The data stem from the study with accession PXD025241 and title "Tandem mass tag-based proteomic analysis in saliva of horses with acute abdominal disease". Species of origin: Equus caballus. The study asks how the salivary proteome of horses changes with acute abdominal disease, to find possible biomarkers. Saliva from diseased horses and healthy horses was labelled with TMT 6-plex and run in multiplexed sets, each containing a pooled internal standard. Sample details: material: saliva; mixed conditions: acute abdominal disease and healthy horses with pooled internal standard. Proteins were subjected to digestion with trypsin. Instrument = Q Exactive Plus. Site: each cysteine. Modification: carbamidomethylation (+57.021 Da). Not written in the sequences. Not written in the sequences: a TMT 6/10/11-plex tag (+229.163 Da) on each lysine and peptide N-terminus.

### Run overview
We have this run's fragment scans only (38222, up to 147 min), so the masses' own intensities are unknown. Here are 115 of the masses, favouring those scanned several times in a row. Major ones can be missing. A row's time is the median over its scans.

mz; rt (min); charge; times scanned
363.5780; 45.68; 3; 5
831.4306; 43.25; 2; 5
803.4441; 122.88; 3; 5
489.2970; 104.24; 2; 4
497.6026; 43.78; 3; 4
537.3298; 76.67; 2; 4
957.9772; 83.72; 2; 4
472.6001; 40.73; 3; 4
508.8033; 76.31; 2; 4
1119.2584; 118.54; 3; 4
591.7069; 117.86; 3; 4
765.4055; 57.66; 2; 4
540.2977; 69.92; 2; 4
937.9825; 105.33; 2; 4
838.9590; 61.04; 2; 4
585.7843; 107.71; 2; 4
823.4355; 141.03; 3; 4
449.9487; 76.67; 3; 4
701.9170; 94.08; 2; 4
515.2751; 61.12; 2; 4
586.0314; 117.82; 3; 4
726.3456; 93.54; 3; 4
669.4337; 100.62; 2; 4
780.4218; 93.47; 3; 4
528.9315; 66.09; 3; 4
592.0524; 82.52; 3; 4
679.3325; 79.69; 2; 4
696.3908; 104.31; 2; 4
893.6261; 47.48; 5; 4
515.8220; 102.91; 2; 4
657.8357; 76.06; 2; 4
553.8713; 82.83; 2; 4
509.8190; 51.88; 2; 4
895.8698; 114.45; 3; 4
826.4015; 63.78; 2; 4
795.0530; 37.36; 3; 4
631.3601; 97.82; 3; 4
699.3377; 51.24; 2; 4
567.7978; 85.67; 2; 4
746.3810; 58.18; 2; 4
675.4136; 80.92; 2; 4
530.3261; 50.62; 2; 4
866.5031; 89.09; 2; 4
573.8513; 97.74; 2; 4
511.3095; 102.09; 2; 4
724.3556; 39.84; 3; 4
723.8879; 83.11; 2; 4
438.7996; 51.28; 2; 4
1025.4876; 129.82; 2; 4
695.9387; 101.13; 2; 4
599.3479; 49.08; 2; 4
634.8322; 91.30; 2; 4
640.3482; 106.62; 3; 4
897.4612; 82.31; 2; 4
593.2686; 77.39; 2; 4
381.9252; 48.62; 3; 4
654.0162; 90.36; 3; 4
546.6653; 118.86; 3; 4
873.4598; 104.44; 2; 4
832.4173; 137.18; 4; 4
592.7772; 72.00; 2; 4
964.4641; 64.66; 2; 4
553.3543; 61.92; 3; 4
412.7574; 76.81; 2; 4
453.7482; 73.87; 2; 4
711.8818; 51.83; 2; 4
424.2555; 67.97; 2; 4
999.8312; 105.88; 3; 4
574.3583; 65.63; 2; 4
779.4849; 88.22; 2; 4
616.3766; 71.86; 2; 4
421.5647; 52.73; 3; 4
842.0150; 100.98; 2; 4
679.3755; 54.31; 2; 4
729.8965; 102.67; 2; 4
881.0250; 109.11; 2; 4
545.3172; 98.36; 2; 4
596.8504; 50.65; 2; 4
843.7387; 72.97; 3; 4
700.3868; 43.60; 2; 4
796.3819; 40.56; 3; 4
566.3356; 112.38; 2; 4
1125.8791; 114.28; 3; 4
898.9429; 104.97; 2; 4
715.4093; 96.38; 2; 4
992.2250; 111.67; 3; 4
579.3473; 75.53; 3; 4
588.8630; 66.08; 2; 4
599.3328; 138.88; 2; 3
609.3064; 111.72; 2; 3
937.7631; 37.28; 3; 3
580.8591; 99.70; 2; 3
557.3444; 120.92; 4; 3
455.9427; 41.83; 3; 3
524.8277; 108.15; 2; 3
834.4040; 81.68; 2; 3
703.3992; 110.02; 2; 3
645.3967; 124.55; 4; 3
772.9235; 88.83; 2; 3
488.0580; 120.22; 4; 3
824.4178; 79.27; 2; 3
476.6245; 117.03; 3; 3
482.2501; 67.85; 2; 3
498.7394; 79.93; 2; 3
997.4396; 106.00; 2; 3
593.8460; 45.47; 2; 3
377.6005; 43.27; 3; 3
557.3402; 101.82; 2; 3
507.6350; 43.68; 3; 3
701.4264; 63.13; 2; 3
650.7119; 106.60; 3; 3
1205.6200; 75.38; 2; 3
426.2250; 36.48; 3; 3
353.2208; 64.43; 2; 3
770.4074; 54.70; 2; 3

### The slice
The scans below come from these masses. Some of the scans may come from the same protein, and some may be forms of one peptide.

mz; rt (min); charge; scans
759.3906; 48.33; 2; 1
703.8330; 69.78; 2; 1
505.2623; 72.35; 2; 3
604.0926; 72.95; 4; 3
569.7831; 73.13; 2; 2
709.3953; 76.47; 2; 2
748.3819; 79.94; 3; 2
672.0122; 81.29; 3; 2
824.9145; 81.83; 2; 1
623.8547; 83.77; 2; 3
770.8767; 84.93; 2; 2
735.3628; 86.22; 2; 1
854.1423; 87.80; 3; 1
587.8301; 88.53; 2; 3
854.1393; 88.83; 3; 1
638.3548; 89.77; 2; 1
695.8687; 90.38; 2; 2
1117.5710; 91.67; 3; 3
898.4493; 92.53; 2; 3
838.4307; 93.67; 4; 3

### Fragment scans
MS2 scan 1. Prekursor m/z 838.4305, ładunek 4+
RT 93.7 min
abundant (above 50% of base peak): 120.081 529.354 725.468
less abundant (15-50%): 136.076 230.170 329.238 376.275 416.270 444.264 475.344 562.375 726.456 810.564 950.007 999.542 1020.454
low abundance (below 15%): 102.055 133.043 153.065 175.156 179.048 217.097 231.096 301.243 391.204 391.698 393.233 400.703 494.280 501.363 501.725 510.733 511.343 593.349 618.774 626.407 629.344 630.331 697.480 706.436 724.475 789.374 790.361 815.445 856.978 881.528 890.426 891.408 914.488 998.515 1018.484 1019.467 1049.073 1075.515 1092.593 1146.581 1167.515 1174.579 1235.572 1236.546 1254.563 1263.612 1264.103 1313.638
Candidate peptides:
* VN(deam)GECTEFSVVADKTEEDGVYSVK - 0.99
Protein: a variant or close relative of Major allergen Equ c 1 (Q95182)
Fragment ions:
120.081  immonium F
230.170  intact tag
376.275  y1
562.375  y3
136.076  immonium Y
1020.454  b7
475.344  y2
329.238  b1
416.270  a2
999.542  y14 2+
444.264  b2
950.007  y13 2+
1236.546  b9-H2O
102.055  immonium E
630.331  b4
914.488  y12 2+
1264.103  b19 2+
790.361  b5
891.408  b6
301.243  a1
856.978  y11 2+
881.528  y6
1049.073  y15 2+
1254.563  b9
231.096  int TE
133.043  immonium C(cam)
1092.593  y16 2+
998.515  b14 2+
1313.638  b20 2+
1167.515  b8

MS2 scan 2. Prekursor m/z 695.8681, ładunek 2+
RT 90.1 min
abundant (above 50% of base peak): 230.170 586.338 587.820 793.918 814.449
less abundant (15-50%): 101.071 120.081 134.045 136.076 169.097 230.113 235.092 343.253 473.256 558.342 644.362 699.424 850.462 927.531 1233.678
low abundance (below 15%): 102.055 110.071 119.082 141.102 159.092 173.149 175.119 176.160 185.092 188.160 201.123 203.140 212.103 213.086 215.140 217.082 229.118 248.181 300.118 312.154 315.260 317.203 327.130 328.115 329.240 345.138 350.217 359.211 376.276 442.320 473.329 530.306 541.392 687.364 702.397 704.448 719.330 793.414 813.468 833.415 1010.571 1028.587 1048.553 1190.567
Candidate peptides:
* ENIIDLTQTD - 0.99
Protein: a variant or close relative of Major allergen Equ c 1 (Q95182)
Fragment ions:
814.449  b5
230.170  intact tag
586.338  b3
473.256  b2
699.424  b4
558.342  a3
927.531  b6
101.071  immonium Q
235.092  y2
134.045  y1
359.211  b1
217.082  y2-H2O
1010.571  b7-H2O
1028.587  b7
102.055  immonium E
345.138  y3-H2O

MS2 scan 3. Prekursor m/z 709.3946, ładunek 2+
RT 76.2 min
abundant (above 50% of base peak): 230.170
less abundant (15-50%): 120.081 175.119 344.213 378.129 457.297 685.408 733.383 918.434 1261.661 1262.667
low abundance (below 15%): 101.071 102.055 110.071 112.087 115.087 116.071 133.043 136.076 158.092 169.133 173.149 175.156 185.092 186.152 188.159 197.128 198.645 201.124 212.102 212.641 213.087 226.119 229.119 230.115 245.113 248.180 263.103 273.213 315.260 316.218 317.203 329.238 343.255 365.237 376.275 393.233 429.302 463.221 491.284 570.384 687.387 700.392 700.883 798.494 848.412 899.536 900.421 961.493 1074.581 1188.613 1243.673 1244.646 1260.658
Candidate peptides:
* NIIDLTQTDR - 0.99
Protein: a variant or close relative of Major allergen Equ c 1 (Q95182)
Fragment ions:
230.170  intact tag
175.119  y1
685.408  b4
344.213  b1
733.383  y6
457.297  b2
429.302  a2
961.493  y8
158.092  y1-NH3
700.883  precursor-NH3 2+
101.071  immonium Q
112.087  immonium R-NH3
1243.673  b9
316.218  a1
570.384  b3
798.494  b5
848.412  y7
1074.581  y9
899.536  b6
700.392  precursor-H2O 2+

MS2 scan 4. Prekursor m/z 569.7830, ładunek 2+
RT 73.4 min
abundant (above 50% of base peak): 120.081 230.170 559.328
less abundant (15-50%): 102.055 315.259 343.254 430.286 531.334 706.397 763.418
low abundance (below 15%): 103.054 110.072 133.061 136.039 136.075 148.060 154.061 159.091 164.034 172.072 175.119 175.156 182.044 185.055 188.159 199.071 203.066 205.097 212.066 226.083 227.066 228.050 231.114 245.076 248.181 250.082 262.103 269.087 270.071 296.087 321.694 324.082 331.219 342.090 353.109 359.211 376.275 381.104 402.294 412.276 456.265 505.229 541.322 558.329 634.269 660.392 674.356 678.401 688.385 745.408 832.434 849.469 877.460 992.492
Candidate peptides:
* ISEFGNNE - 0.99
Protein: a variant or close relative of Major allergen Equ c 1 (Q95182)
Fragment ions:
120.081  immonium F
559.328  b3
230.170  intact tag
343.254  b1
763.418  b5
430.286  b2
706.397  b4
315.259  a1
531.334  a3
102.055  immonium E
877.460  b6
678.401  a4
148.060  y1
245.076  y2-NH3
172.072  int GN
541.322  b3-H2O
262.103  y2
849.469  a6
412.276  b2-H2O
745.408  b5-H2O
688.385  b4-H2O
402.294  a2
205.097  int FG

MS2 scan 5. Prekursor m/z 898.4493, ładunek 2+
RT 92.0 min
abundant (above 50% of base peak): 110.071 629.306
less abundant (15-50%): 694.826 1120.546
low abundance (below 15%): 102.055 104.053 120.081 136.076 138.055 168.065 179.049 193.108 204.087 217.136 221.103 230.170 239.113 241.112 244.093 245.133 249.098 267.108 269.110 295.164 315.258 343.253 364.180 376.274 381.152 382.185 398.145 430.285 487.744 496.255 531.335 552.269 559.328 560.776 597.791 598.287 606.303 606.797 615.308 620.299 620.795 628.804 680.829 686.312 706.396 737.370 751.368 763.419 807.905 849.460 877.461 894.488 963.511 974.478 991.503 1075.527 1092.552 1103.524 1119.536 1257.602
Relative to scan 4, the neutral mass is about 657.33 Da heavier. The peaks in common include scan 4's b1, b2, b3, b4, b5 and b6.
Candidate peptides:
* ISEFGNNEHMILY - 0.99
Protein: a variant or close relative of Major allergen Equ c 1 (Q95182)
Fragment ions:
110.071  immonium H
629.306  b9 2+
1120.546  b8
694.826  b10 2+
230.170  intact tag
991.503  b7
877.461  b6
559.328  b3
1092.552  a8
343.253  b1
751.368  b11 2+
620.795  b9-NH3 2+
706.396  b4
763.419  b5
267.108  int EH
315.258  a1
120.081  immonium F
102.055  immonium E
217.136  int MI-CO
1103.524  b8-NH3
620.299  b9-H2O 2+
430.285  b2
244.093  int NE
963.511  a7
245.133  int MI
249.098  int EH-H2O
295.164  y2
849.460  a6
974.478  b7-NH3
136.076  immonium Y
686.312  b10-NH3 2+
531.335  a3
381.152  int NEH
239.113  int EH-CO
1257.602  b9
398.145  int EHM
807.905  b12 2+
104.053  immonium M

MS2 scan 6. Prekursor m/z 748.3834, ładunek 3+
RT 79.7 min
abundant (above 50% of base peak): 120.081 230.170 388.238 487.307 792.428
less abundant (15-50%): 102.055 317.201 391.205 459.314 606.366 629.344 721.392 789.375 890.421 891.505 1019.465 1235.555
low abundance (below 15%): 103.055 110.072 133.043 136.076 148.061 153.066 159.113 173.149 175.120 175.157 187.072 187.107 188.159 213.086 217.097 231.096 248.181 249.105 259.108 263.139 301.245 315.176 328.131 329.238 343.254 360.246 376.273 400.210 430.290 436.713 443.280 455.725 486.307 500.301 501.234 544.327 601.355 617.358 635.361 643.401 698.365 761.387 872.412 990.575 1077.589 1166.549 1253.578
Candidate peptides:
* VNGECTEFSVVADKTE - 0.99
Protein: a variant or close relative of Major allergen Equ c 1 (Q95182)
Fragment ions:
230.170  intact tag
120.081  immonium F
792.428  y5
1019.465  b7
629.344  b4
891.505  y6
721.392  y4
606.366  y3
102.055  immonium E
459.314  int KT
789.375  b5
1235.555  b9-H2O
890.421  b6
133.043  immonium C(cam)
231.096  y2-H2O
500.301  b3
872.412  y13 2+
544.327  int ADK
329.238  b1
443.280  b2
990.575  y7
1253.578  b9
187.107  int SV
1166.549  b8
159.113  int SV-CO
1077.589  y8
249.105  y2
301.245  a1
187.072  int GE
148.061  y1

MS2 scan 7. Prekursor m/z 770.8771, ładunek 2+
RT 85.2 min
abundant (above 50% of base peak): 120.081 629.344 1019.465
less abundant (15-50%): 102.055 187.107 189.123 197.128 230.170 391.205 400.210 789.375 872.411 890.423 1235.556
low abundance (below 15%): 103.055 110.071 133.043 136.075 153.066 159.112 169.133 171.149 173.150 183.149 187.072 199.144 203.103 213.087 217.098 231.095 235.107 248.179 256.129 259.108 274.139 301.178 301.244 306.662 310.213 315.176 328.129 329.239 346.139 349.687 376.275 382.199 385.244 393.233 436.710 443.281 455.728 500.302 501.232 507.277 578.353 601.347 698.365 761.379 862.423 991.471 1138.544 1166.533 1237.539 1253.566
Relative to scan 6, the neutral mass is about 702.39 Da lighter. The peaks in common include that scan's b2, b3, b4, b5, b6, b7, b8 and b9.
Candidate peptides:
* VNGECTEFSVVA - 0.99
Protein: a variant or close relative of Major allergen Equ c 1 (Q95182)
Fragment ions:
120.081  immonium F
1019.465  b7
629.344  b4
230.170  intact tag
1235.556  b9-H2O
789.375  b5
890.423  b6
102.055  immonium E
187.107  int SV
189.123  y2
872.411  b6-H2O
500.302  b3
329.239  b1
133.043  immonium C(cam)
443.281  b2
231.095  int TE
1253.566  b9
159.112  int SV-CO
991.471  a7
1166.533  b8
761.379  a5
217.098  int FS-H2O
601.347  a4
213.087  int TE-H2O
171.149  int VV-CO
862.423  a6
235.107  int FS
199.144  int VV
187.072  int GE
1138.544  a8
203.103  int TE-CO
301.244  a1

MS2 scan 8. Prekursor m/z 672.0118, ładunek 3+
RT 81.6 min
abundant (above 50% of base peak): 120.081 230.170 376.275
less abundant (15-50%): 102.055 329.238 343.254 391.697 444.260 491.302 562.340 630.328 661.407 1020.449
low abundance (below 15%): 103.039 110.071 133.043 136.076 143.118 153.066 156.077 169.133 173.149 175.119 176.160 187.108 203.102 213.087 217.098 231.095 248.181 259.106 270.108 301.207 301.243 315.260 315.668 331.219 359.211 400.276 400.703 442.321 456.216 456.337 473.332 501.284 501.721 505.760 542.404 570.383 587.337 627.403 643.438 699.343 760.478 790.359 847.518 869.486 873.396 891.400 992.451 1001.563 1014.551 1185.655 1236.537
Compared with scan 1, the neutral mass is about 1336.68 Da lighter. Shared peaks include that scan's b1, b4, b5, b6, b7 and y1.
Candidate peptides:
* VN(deam)GECTEFSVVADK - 0.99
Protein: a variant or close relative of Major allergen Equ c 1 (Q95182)
Fragment ions:
230.170  intact tag
120.081  immonium F
376.275  y1
562.340  y3
661.407  y4
491.302  y2
1020.449  b7
329.238  b1
102.055  immonium E
630.328  b4
1236.537  b9-H2O
790.359  b5
203.102  int TE-CO
301.243  a1
891.400  b6
873.396  b6-H2O
133.043  immonium C(cam)
213.087  int TE-H2O
501.284  b3
187.108  int SV
231.095  int TE
992.451  a7
760.478  y5

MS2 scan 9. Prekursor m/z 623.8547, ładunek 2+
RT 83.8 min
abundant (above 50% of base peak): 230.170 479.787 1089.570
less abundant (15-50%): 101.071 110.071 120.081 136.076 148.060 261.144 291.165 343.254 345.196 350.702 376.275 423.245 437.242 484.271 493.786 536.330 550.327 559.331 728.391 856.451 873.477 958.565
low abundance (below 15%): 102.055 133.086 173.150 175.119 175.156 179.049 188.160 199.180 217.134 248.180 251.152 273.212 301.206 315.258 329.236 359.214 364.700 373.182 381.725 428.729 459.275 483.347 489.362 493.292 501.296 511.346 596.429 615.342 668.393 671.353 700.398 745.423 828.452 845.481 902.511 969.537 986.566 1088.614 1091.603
Candidate peptides:
* DRPFQLLE - 0.99
Protein: a variant or close relative of Major allergen Equ c 1 (Q95182)
Fragment ions:
230.170  intact tag
437.242  b5 2+
493.786  b6 2+
550.327  b7 2+
484.271  b2-NH3
120.081  immonium F
856.451  b5-NH3
101.071  immonium Q
148.060  y1
345.196  b1
728.391  b4-NH3
261.144  y2
873.477  b5
958.565  a6
102.055  immonium E
428.729  b5-NH3 2+
902.511  y7
364.700  b4-NH3 2+
969.537  b6-NH3
501.296  b2
845.481  a5
745.423  b4
615.342  precursor-NH3 2+
986.566  b6

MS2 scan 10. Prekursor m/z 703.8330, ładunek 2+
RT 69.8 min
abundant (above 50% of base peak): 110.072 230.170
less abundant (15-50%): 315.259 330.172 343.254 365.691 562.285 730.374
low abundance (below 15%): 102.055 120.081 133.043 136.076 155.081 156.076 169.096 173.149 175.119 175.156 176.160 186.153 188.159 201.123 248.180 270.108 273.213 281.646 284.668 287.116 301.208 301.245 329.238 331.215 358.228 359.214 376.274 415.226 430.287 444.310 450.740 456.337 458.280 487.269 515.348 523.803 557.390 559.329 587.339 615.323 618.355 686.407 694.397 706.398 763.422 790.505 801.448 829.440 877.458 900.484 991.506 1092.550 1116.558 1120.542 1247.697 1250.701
Relative to scan 4, the neutral mass is about 268.10 Da heavier. Recurring here: scan 4's b1, b2, b3, b4, b5 and b6.
Candidate peptides:
* ISEFGNNEHM - 0.99
Protein: a variant or close relative of Major allergen Equ c 1 (Q95182)
Fragment ions:
230.170  intact tag
110.072  immonium H
343.254  b1
315.259  a1
287.116  y2
1120.542  b8
559.329  b3
120.081  immonium F
430.287  b2
877.458  b6
991.506  b7
102.055  immonium E
763.422  b5
1092.550  a8
706.398  b4

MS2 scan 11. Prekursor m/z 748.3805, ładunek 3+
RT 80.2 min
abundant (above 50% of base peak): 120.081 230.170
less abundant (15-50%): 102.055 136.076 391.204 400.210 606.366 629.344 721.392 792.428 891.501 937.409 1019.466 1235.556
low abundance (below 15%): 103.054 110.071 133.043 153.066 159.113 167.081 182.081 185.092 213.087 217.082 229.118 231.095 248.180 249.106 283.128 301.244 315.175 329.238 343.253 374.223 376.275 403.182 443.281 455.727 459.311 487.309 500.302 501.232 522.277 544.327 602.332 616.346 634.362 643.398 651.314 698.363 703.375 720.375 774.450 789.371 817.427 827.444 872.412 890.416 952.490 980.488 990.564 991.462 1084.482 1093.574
Same precursor as scan 6. The peaks in common include that scan's b7, y2, y3, y4, y5, y6, y7 and y13 2+.
Candidate peptides:
* VNGECTEFSVVADKTE - 0.99
Protein: a variant or close relative of Major allergen Equ c 1 (Q95182)
Fragment ions:
120.081  immonium F
230.170  intact tag
792.428  y5
1019.466  b7
629.344  b4
891.501  y6
102.055  immonium E
606.366  y3
721.392  y4
1235.556  b9-H2O
789.371  b5
890.416  b6
329.238  b1
231.095  y2-H2O
133.043  immonium C(cam)
500.302  b3
443.281  b2
459.311  int KT
872.412  y13 2+
643.398  int VADK
301.244  a1
544.327  int ADK
703.375  y4-H2O
249.106  y2
990.564  y7

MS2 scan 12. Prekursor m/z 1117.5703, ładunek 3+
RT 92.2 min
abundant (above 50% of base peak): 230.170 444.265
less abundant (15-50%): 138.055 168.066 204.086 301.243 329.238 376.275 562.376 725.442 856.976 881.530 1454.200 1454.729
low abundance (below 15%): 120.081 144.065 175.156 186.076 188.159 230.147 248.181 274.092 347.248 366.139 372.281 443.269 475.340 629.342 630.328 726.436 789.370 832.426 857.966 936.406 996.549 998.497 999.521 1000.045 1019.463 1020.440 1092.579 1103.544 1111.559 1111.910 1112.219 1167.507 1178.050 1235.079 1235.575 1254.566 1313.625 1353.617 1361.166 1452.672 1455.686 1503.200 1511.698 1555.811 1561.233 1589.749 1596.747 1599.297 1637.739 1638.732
The same neutral mass as scan 1, at another charge. The peaks in common include scan 1's b20 2+, y1, y2, y3, y6, y11 2+, y14 2+ and y16 2+.
Candidate peptides:
* VN(deam)GECTEFSVVADKTEEDGVYSVK - 0.95
Protein: a variant or close relative of Major allergen Equ c 1 (Q95182)
Fragment ions:
230.170  intact tag
444.265  b2
881.530  y6
376.275  y1
329.238  b1
856.976  y11 2+
301.243  a1
562.376  y3
1454.200  y22 2+
725.442  y4
1111.559  precursor-H2O 3+
1111.910  precursor-NH3 3+
1235.575  b18 2+
1511.698  y23 2+
475.340  y2
1020.440  b7
999.521  y14 2+
1254.566  b9
120.081  immonium F
1638.732  b13
1167.507  b8
1092.579  y16 2+
1353.617  b10
1361.166  y20 2+
996.549  y7
998.497  b14 2+
1503.200  y23-NH3 2+
630.328  b4
1313.625  b20 2+
1178.050  b17 2+
1452.672  b11

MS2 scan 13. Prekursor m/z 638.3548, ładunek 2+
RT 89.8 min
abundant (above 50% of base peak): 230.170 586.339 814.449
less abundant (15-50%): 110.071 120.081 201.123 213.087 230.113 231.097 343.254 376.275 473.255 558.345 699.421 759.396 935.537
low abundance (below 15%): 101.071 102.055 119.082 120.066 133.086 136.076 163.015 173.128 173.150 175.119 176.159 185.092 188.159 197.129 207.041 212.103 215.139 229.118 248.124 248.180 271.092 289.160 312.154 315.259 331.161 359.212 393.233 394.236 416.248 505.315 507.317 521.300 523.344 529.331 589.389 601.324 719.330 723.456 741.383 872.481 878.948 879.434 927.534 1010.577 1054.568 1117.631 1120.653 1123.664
Relative to scan 2, this peptide measures about 115.03 Da lighter. The peaks in common include that scan's b1, b2, b3, b4, b5 and b6. Shifted by that mass: scan 2's y2 to 120.066 (y1 here).
Candidate peptides:
* ENIIDLTQT - 0.99
Protein: a variant or close relative of Major allergen Equ c 1 (Q95182)
Fragment ions:
230.170  intact tag
814.449  b5
586.339  b3
230.113  y2-H2O
473.255  b2
231.097  y2-NH3
558.345  a3
699.421  b4
927.534  b6
101.071  immonium Q
120.066  y1
359.212  b1
102.055  y1-H2O
1010.577  b7-H2O
331.161  y3-H2O
248.124  y2

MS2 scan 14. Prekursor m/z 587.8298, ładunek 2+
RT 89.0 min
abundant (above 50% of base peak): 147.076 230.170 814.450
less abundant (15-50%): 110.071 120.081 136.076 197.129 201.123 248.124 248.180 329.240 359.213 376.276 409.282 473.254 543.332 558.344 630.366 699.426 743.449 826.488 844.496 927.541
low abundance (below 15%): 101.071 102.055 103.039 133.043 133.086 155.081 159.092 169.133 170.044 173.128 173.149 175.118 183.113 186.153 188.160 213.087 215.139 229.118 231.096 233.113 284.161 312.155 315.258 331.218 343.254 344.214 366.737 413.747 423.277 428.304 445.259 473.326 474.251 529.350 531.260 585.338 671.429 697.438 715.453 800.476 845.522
Relative to scan 13, this peptide measures about 101.05 Da lighter. Shared peaks include scan 13's b1, b2, b4, b5 and b6. Moved by the same mass: scan 13's y2 to 147.076 (y1 here).
Candidate peptides:
* ENIIDLTQ - 0.98
Protein: a variant or close relative of Major allergen Equ c 1 (Q95182)
Fragment ions:
814.450  b5
230.170  intact tag
147.076  y1
473.254  b2
248.124  y2
558.344  a3
699.426  b4
927.541  b6
359.213  b1
102.055  immonium E
101.071  immonium Q
231.096  y2-NH3
331.218  a1
445.259  a2
671.429  a4

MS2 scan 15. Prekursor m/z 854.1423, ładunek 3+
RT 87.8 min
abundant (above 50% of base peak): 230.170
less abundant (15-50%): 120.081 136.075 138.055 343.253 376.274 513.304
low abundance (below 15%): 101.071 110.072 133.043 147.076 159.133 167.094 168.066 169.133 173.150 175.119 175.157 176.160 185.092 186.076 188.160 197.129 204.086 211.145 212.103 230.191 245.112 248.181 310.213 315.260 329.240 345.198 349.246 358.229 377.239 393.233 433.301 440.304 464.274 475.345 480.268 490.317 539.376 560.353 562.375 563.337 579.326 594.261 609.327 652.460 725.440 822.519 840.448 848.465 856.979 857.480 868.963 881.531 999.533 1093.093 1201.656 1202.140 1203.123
Compared with scan 12, the neutral mass is about 790.28 Da lighter. Recurring here: that scan's y1, y2, y3, y4, y6, y11 2+ and y14 2+. Moved by the same mass, divided by the ion's charge: that scan's b9 to 464.274 (b2 here), b10 to 563.337 (b3 here), b13 to 848.465 (b6 here), b18 2+ to 840.448 (b11 2+ here).
Candidate peptides:
* FSVVADKTEEDGVYSVK - 0.99
Protein: a variant or close relative of Major allergen Equ c 1 (Q95182)
Fragment ions:
230.170  intact tag
376.274  y1
136.075  immonium Y
120.081  immonium F
840.448  b11 2+
848.465  b6
377.239  b1
563.337  b3
464.274  b2
857.480  y11 2+ iso1
881.531  y6
856.979  y11 2+
725.440  y4
349.246  a1
562.375  y3
868.963  b12 2+
999.533  y14 2+
1093.093  b16 2+
475.345  y2

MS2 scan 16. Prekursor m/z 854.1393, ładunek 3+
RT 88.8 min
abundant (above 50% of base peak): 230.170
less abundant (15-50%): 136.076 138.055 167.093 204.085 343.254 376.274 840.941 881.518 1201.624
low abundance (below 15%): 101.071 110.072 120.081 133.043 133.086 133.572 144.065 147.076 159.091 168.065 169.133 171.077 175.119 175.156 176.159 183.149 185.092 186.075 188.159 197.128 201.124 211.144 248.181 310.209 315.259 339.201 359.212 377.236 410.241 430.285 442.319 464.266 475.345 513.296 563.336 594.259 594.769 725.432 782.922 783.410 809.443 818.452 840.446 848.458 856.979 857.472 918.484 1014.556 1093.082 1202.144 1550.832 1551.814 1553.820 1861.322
Same precursor as scan 15. Shared peaks include scan 15's b6, b11 2+, b16 2+, y1, y2, y4, y6 and y11 2+.
Candidate peptides:
* FSVVADKTEEDGVYSVK - 0.99
Protein: a variant or close relative of Major allergen Equ c 1 (Q95182)
Fragment ions:
230.170  intact tag
376.274  y1
136.076  immonium Y
881.518  y6
840.941  b11 2+ iso1
120.081  immonium F
725.432  y4
377.236  b1
464.266  b2
848.458  b6
840.446  b11 2+
918.484  b13 2+
475.345  y2
782.922  b10 2+
563.336  b3
856.979  y11 2+
1093.082  b16 2+

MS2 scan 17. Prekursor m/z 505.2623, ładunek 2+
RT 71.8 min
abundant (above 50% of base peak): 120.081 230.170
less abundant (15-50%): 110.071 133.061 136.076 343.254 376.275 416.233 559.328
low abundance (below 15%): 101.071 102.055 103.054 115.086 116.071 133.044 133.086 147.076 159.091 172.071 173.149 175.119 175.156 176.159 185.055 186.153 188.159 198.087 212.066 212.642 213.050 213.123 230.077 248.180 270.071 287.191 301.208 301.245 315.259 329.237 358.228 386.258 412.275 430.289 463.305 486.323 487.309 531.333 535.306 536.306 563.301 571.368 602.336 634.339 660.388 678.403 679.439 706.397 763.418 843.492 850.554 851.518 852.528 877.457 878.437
Relative to scan 4, the neutral mass is about 129.04 Da lighter. Recurring here: that scan's b1, b2, b3, b4, b5 and b6. Moved by the same mass: scan 4's y2 to 133.061 (y1 here).
Candidate peptides:
* ISEFGNN - 0.98
Protein: a variant or close relative of Major allergen Equ c 1 (Q95182)
Fragment ions:
230.170  intact tag
120.081  immonium F
559.328  b3
133.061  y1
343.254  b1
531.333  a3
102.055  immonium E
430.289  b2
315.259  a1
763.418  b5
706.397  b4
678.403  a4
230.077  y2-NH3
877.457  b6
412.275  b2-H2O

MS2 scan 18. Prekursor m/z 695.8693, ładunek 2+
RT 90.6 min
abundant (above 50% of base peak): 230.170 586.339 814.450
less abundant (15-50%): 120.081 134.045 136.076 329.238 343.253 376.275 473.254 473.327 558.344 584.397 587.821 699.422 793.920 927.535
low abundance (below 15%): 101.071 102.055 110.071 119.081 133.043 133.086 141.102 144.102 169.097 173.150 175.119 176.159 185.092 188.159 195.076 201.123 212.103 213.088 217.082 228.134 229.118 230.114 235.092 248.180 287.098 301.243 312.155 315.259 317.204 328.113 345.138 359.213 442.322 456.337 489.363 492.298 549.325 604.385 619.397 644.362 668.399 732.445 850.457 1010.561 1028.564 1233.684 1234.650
The same precursor as scan 2. The peaks in common include scan 2's b1, b2, b3, b4, b5, b6, y1 and y2.
Candidate peptides:
* ENIIDLTQTD - 0.99
Protein: a variant or close relative of Major allergen Equ c 1 (Q95182)
Fragment ions:
230.170  intact tag
814.450  b5
586.339  b3
473.254  b2
699.422  b4
558.344  a3
927.535  b6
134.045  y1
235.092  y2
101.071  immonium Q
345.138  y3-H2O
359.213  b1
217.082  y2-H2O
102.055  immonium E
1010.561  b7-H2O

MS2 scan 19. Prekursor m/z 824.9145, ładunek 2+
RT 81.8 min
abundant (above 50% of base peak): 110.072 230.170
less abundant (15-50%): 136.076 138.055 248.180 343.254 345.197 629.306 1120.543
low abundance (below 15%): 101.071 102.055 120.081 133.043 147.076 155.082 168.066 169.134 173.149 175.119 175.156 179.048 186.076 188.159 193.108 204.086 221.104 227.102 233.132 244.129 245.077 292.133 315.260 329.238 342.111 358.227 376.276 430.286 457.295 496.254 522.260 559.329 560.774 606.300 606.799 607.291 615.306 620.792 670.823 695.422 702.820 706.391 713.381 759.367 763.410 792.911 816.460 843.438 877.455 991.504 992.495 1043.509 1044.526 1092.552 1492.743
Compared with scan 5, this peptide measures about 147.07 Da lighter. Shared peaks include scan 5's b2, b3, b4, b5, b6, b7, b8 and b9 2+.
Candidate peptides:
* ISEFGNNEHM(ox)IL - 0.99
Protein: a variant or close relative of Major allergen Equ c 1 (Q95182)
Fragment ions:
110.072  immonium H
230.170  intact tag
1120.543  b8
629.306  b9 2+
343.254  b1
120.081  immonium F
702.820  b10 2+
315.260  a1
991.504  b7
559.329  b3
877.455  b6
1092.552  a8
430.286  b2
102.055  immonium E
792.911  precursor-CH4SO 2+
763.410  b5
620.792  b9-NH3 2+
706.391  b4
759.367  b11 2+

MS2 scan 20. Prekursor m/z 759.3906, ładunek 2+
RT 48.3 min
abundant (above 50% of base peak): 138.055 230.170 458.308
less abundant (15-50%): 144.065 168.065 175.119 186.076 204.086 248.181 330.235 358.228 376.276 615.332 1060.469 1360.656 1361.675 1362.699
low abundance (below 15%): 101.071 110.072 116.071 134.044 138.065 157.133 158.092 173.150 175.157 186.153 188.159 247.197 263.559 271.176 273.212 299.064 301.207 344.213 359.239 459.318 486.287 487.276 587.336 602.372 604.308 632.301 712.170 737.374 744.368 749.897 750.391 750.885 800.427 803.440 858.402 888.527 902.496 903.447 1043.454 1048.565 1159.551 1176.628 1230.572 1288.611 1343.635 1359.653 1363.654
Candidate peptides:
* QQEENSDVAIR - 0.99
Protein: Major allergen Equ c 1 (Q95182)
Fragment ions:
230.170  intact tag
458.308  y4
175.119  y1
1060.469  b7
358.228  b1
330.235  a1
615.332  b3
750.885  precursor-NH3 2+
750.391  precursor-H2O 2+
271.176  y2-NH3
1230.572  b9
744.368  b4
1159.551  b8
158.092  y1-NH3
359.239  y3
486.287  b2
101.071  immonium Q
587.336  a3
903.447  y8
1043.454  b7-NH3
858.402  b5

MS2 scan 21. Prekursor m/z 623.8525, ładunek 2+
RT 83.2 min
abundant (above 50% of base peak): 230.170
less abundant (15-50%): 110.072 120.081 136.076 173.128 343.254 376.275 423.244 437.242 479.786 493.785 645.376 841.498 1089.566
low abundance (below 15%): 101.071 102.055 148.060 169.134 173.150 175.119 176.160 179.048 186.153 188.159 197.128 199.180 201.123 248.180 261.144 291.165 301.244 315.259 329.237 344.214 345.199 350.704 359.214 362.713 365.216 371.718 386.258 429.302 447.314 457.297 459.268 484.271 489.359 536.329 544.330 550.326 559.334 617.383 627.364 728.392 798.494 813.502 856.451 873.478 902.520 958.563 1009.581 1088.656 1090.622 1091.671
The same precursor as scan 9. Recurring here: scan 9's b1, b5, b5 2+, b6 2+, b7 2+, y1 and y2.
Candidate peptides:
* DRPFQLLE - 0.95
Protein: a variant or close relative of Major allergen Equ c 1 (Q95182)
Fragment ions:
230.170  intact tag
120.081  immonium F
437.242  b5 2+
493.785  b6 2+
856.451  b5-NH3
550.326  b7 2+
484.271  b2-NH3
101.071  immonium Q
148.060  y1
102.055  immonium E
261.144  y2
728.392  b4-NH3
345.199  b1
873.478  b5

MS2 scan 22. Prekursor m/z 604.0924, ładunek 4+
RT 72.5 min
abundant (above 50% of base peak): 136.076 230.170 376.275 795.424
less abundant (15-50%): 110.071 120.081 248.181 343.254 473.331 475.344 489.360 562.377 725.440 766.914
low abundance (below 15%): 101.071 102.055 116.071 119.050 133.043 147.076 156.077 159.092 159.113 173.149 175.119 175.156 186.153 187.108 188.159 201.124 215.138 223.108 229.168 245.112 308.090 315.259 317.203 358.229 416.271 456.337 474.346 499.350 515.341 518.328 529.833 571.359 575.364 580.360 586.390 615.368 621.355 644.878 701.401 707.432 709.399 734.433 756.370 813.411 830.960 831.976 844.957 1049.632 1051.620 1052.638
Against scan 16, the neutral mass is about 147.06 Da lighter. The peaks in common include that scan's y1, y2 and y4. Shifted by that mass, divided by the ion's charge: scan 16's b2 to 317.203 (b1 here), b3 to 416.271 (b2 here), b6 to 701.401 (b5 here), b10 2+ to 709.399 (b9 2+ here), b11 2+ to 766.914 (b10 2+ here).
Candidate peptides:
* SVVADKTEEDGVYSVK - 0.99
Protein: a variant or close relative of Major allergen Equ c 1 (Q95182)
Fragment ions:
230.170  intact tag
376.275  y1
136.076  immonium Y
795.424  b11 2+
562.377  y3
475.344  y2
725.440  y4
766.914  b10 2+
102.055  immonium E
844.957  b12 2+
529.833  b6 2+
644.878  b8 2+
416.271  b2
707.432  y4-H2O
701.401  b5
159.113  int SV-CO
515.341  b3
580.360  b7 2+
709.399  b9 2+
317.203  b1
187.108  int SV

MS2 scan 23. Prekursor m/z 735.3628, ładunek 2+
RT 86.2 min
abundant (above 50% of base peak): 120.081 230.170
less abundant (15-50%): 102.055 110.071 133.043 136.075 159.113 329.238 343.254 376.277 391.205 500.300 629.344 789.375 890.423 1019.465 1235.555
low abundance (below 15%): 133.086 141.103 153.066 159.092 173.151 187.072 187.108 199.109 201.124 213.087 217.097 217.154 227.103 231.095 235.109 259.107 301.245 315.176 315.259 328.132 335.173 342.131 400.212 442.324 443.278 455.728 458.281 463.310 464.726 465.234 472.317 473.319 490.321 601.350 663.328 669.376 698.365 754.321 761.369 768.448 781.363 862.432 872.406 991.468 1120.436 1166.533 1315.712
Relative to scan 7, the neutral mass is about 71.03 Da lighter. The peaks in common include that scan's b1, b2, b3, b4, b5, b6, b7 and b8.
Candidate peptides:
* VNGECTEFSVV - 0.99
Protein: a variant or close relative of Major allergen Equ c 1 (Q95182)
Fragment ions:
120.081  immonium F
230.170  intact tag
1019.465  b7
629.344  b4
102.055  immonium E
789.375  b5
890.423  b6
133.043  immonium C(cam)
1235.555  b9-H2O
500.300  b3
329.238  b1
443.278  b2
872.406  b6-H2O
217.154  y2
601.350  a4
991.468  a7
862.432  a6
301.245  a1
663.328  y6-H2O
1166.533  b8

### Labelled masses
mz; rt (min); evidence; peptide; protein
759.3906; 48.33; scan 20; QQEENSDVAIR; Major allergen Equ c 1 (Q95182)
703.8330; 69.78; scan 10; ISEFGNNEHM; a variant or close relative of Major allergen Equ c 1 (Q95182)
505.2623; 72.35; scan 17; ISEFGNN; a variant or close relative of Major allergen Equ c 1 (Q95182)
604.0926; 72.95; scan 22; SVVADKTEEDGVYSVK; a variant or close relative of Major allergen Equ c 1 (Q95182)
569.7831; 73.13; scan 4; ISEFGNNE; a variant or close relative of Major allergen Equ c 1 (Q95182)
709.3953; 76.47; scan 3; NIIDLTQTDR; a variant or close relative of Major allergen Equ c 1 (Q95182)
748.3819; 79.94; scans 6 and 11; VNGECTEFSVVADKTE; a variant or close relative of Major allergen Equ c 1 (Q95182)
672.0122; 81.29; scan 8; VN(deam)GECTEFSVVADK; a variant or close relative of Major allergen Equ c 1 (Q95182)
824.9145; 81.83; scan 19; ISEFGNNEHM(ox)IL; a variant or close relative of Major allergen Equ c 1 (Q95182)
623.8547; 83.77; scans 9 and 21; DRPFQLLE; a variant or close relative of Major allergen Equ c 1 (Q95182)
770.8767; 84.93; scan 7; VNGECTEFSVVA; a variant or close relative of Major allergen Equ c 1 (Q95182)
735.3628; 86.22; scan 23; VNGECTEFSVV; a variant or close relative of Major allergen Equ c 1 (Q95182)
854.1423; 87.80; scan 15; FSVVADKTEEDGVYSVK; a variant or close relative of Major allergen Equ c 1 (Q95182)
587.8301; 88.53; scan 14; ENIIDLTQ; a variant or close relative of Major allergen Equ c 1 (Q95182)
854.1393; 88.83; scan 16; FSVVADKTEEDGVYSVK; a variant or close relative of Major allergen Equ c 1 (Q95182)
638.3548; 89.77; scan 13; ENIIDLTQT; a variant or close relative of Major allergen Equ c 1 (Q95182)
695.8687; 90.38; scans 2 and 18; ENIIDLTQTD; a variant or close relative of Major allergen Equ c 1 (Q95182)
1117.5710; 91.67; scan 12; VN(deam)GECTEFSVVADKTEEDGVYSVK; a variant or close relative of Major allergen Equ c 1 (Q95182)
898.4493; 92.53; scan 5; ISEFGNNEHMILY; a variant or close relative of Major allergen Equ c 1 (Q95182)
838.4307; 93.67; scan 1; VN(deam)GECTEFSVVADKTEEDGVYSVK; a variant or close relative of Major allergen Equ c 1 (Q95182)

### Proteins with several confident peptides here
- Scans 1, 2, 3, 4, 5, 6, 7, 8, 9, 10, 11, 12, 13, 14, 15, 16, 17, 18, 19, 20, 21, 22 and 23: 18 peptides of Major allergen Equ c 1 (Q95182) or of its close relatives.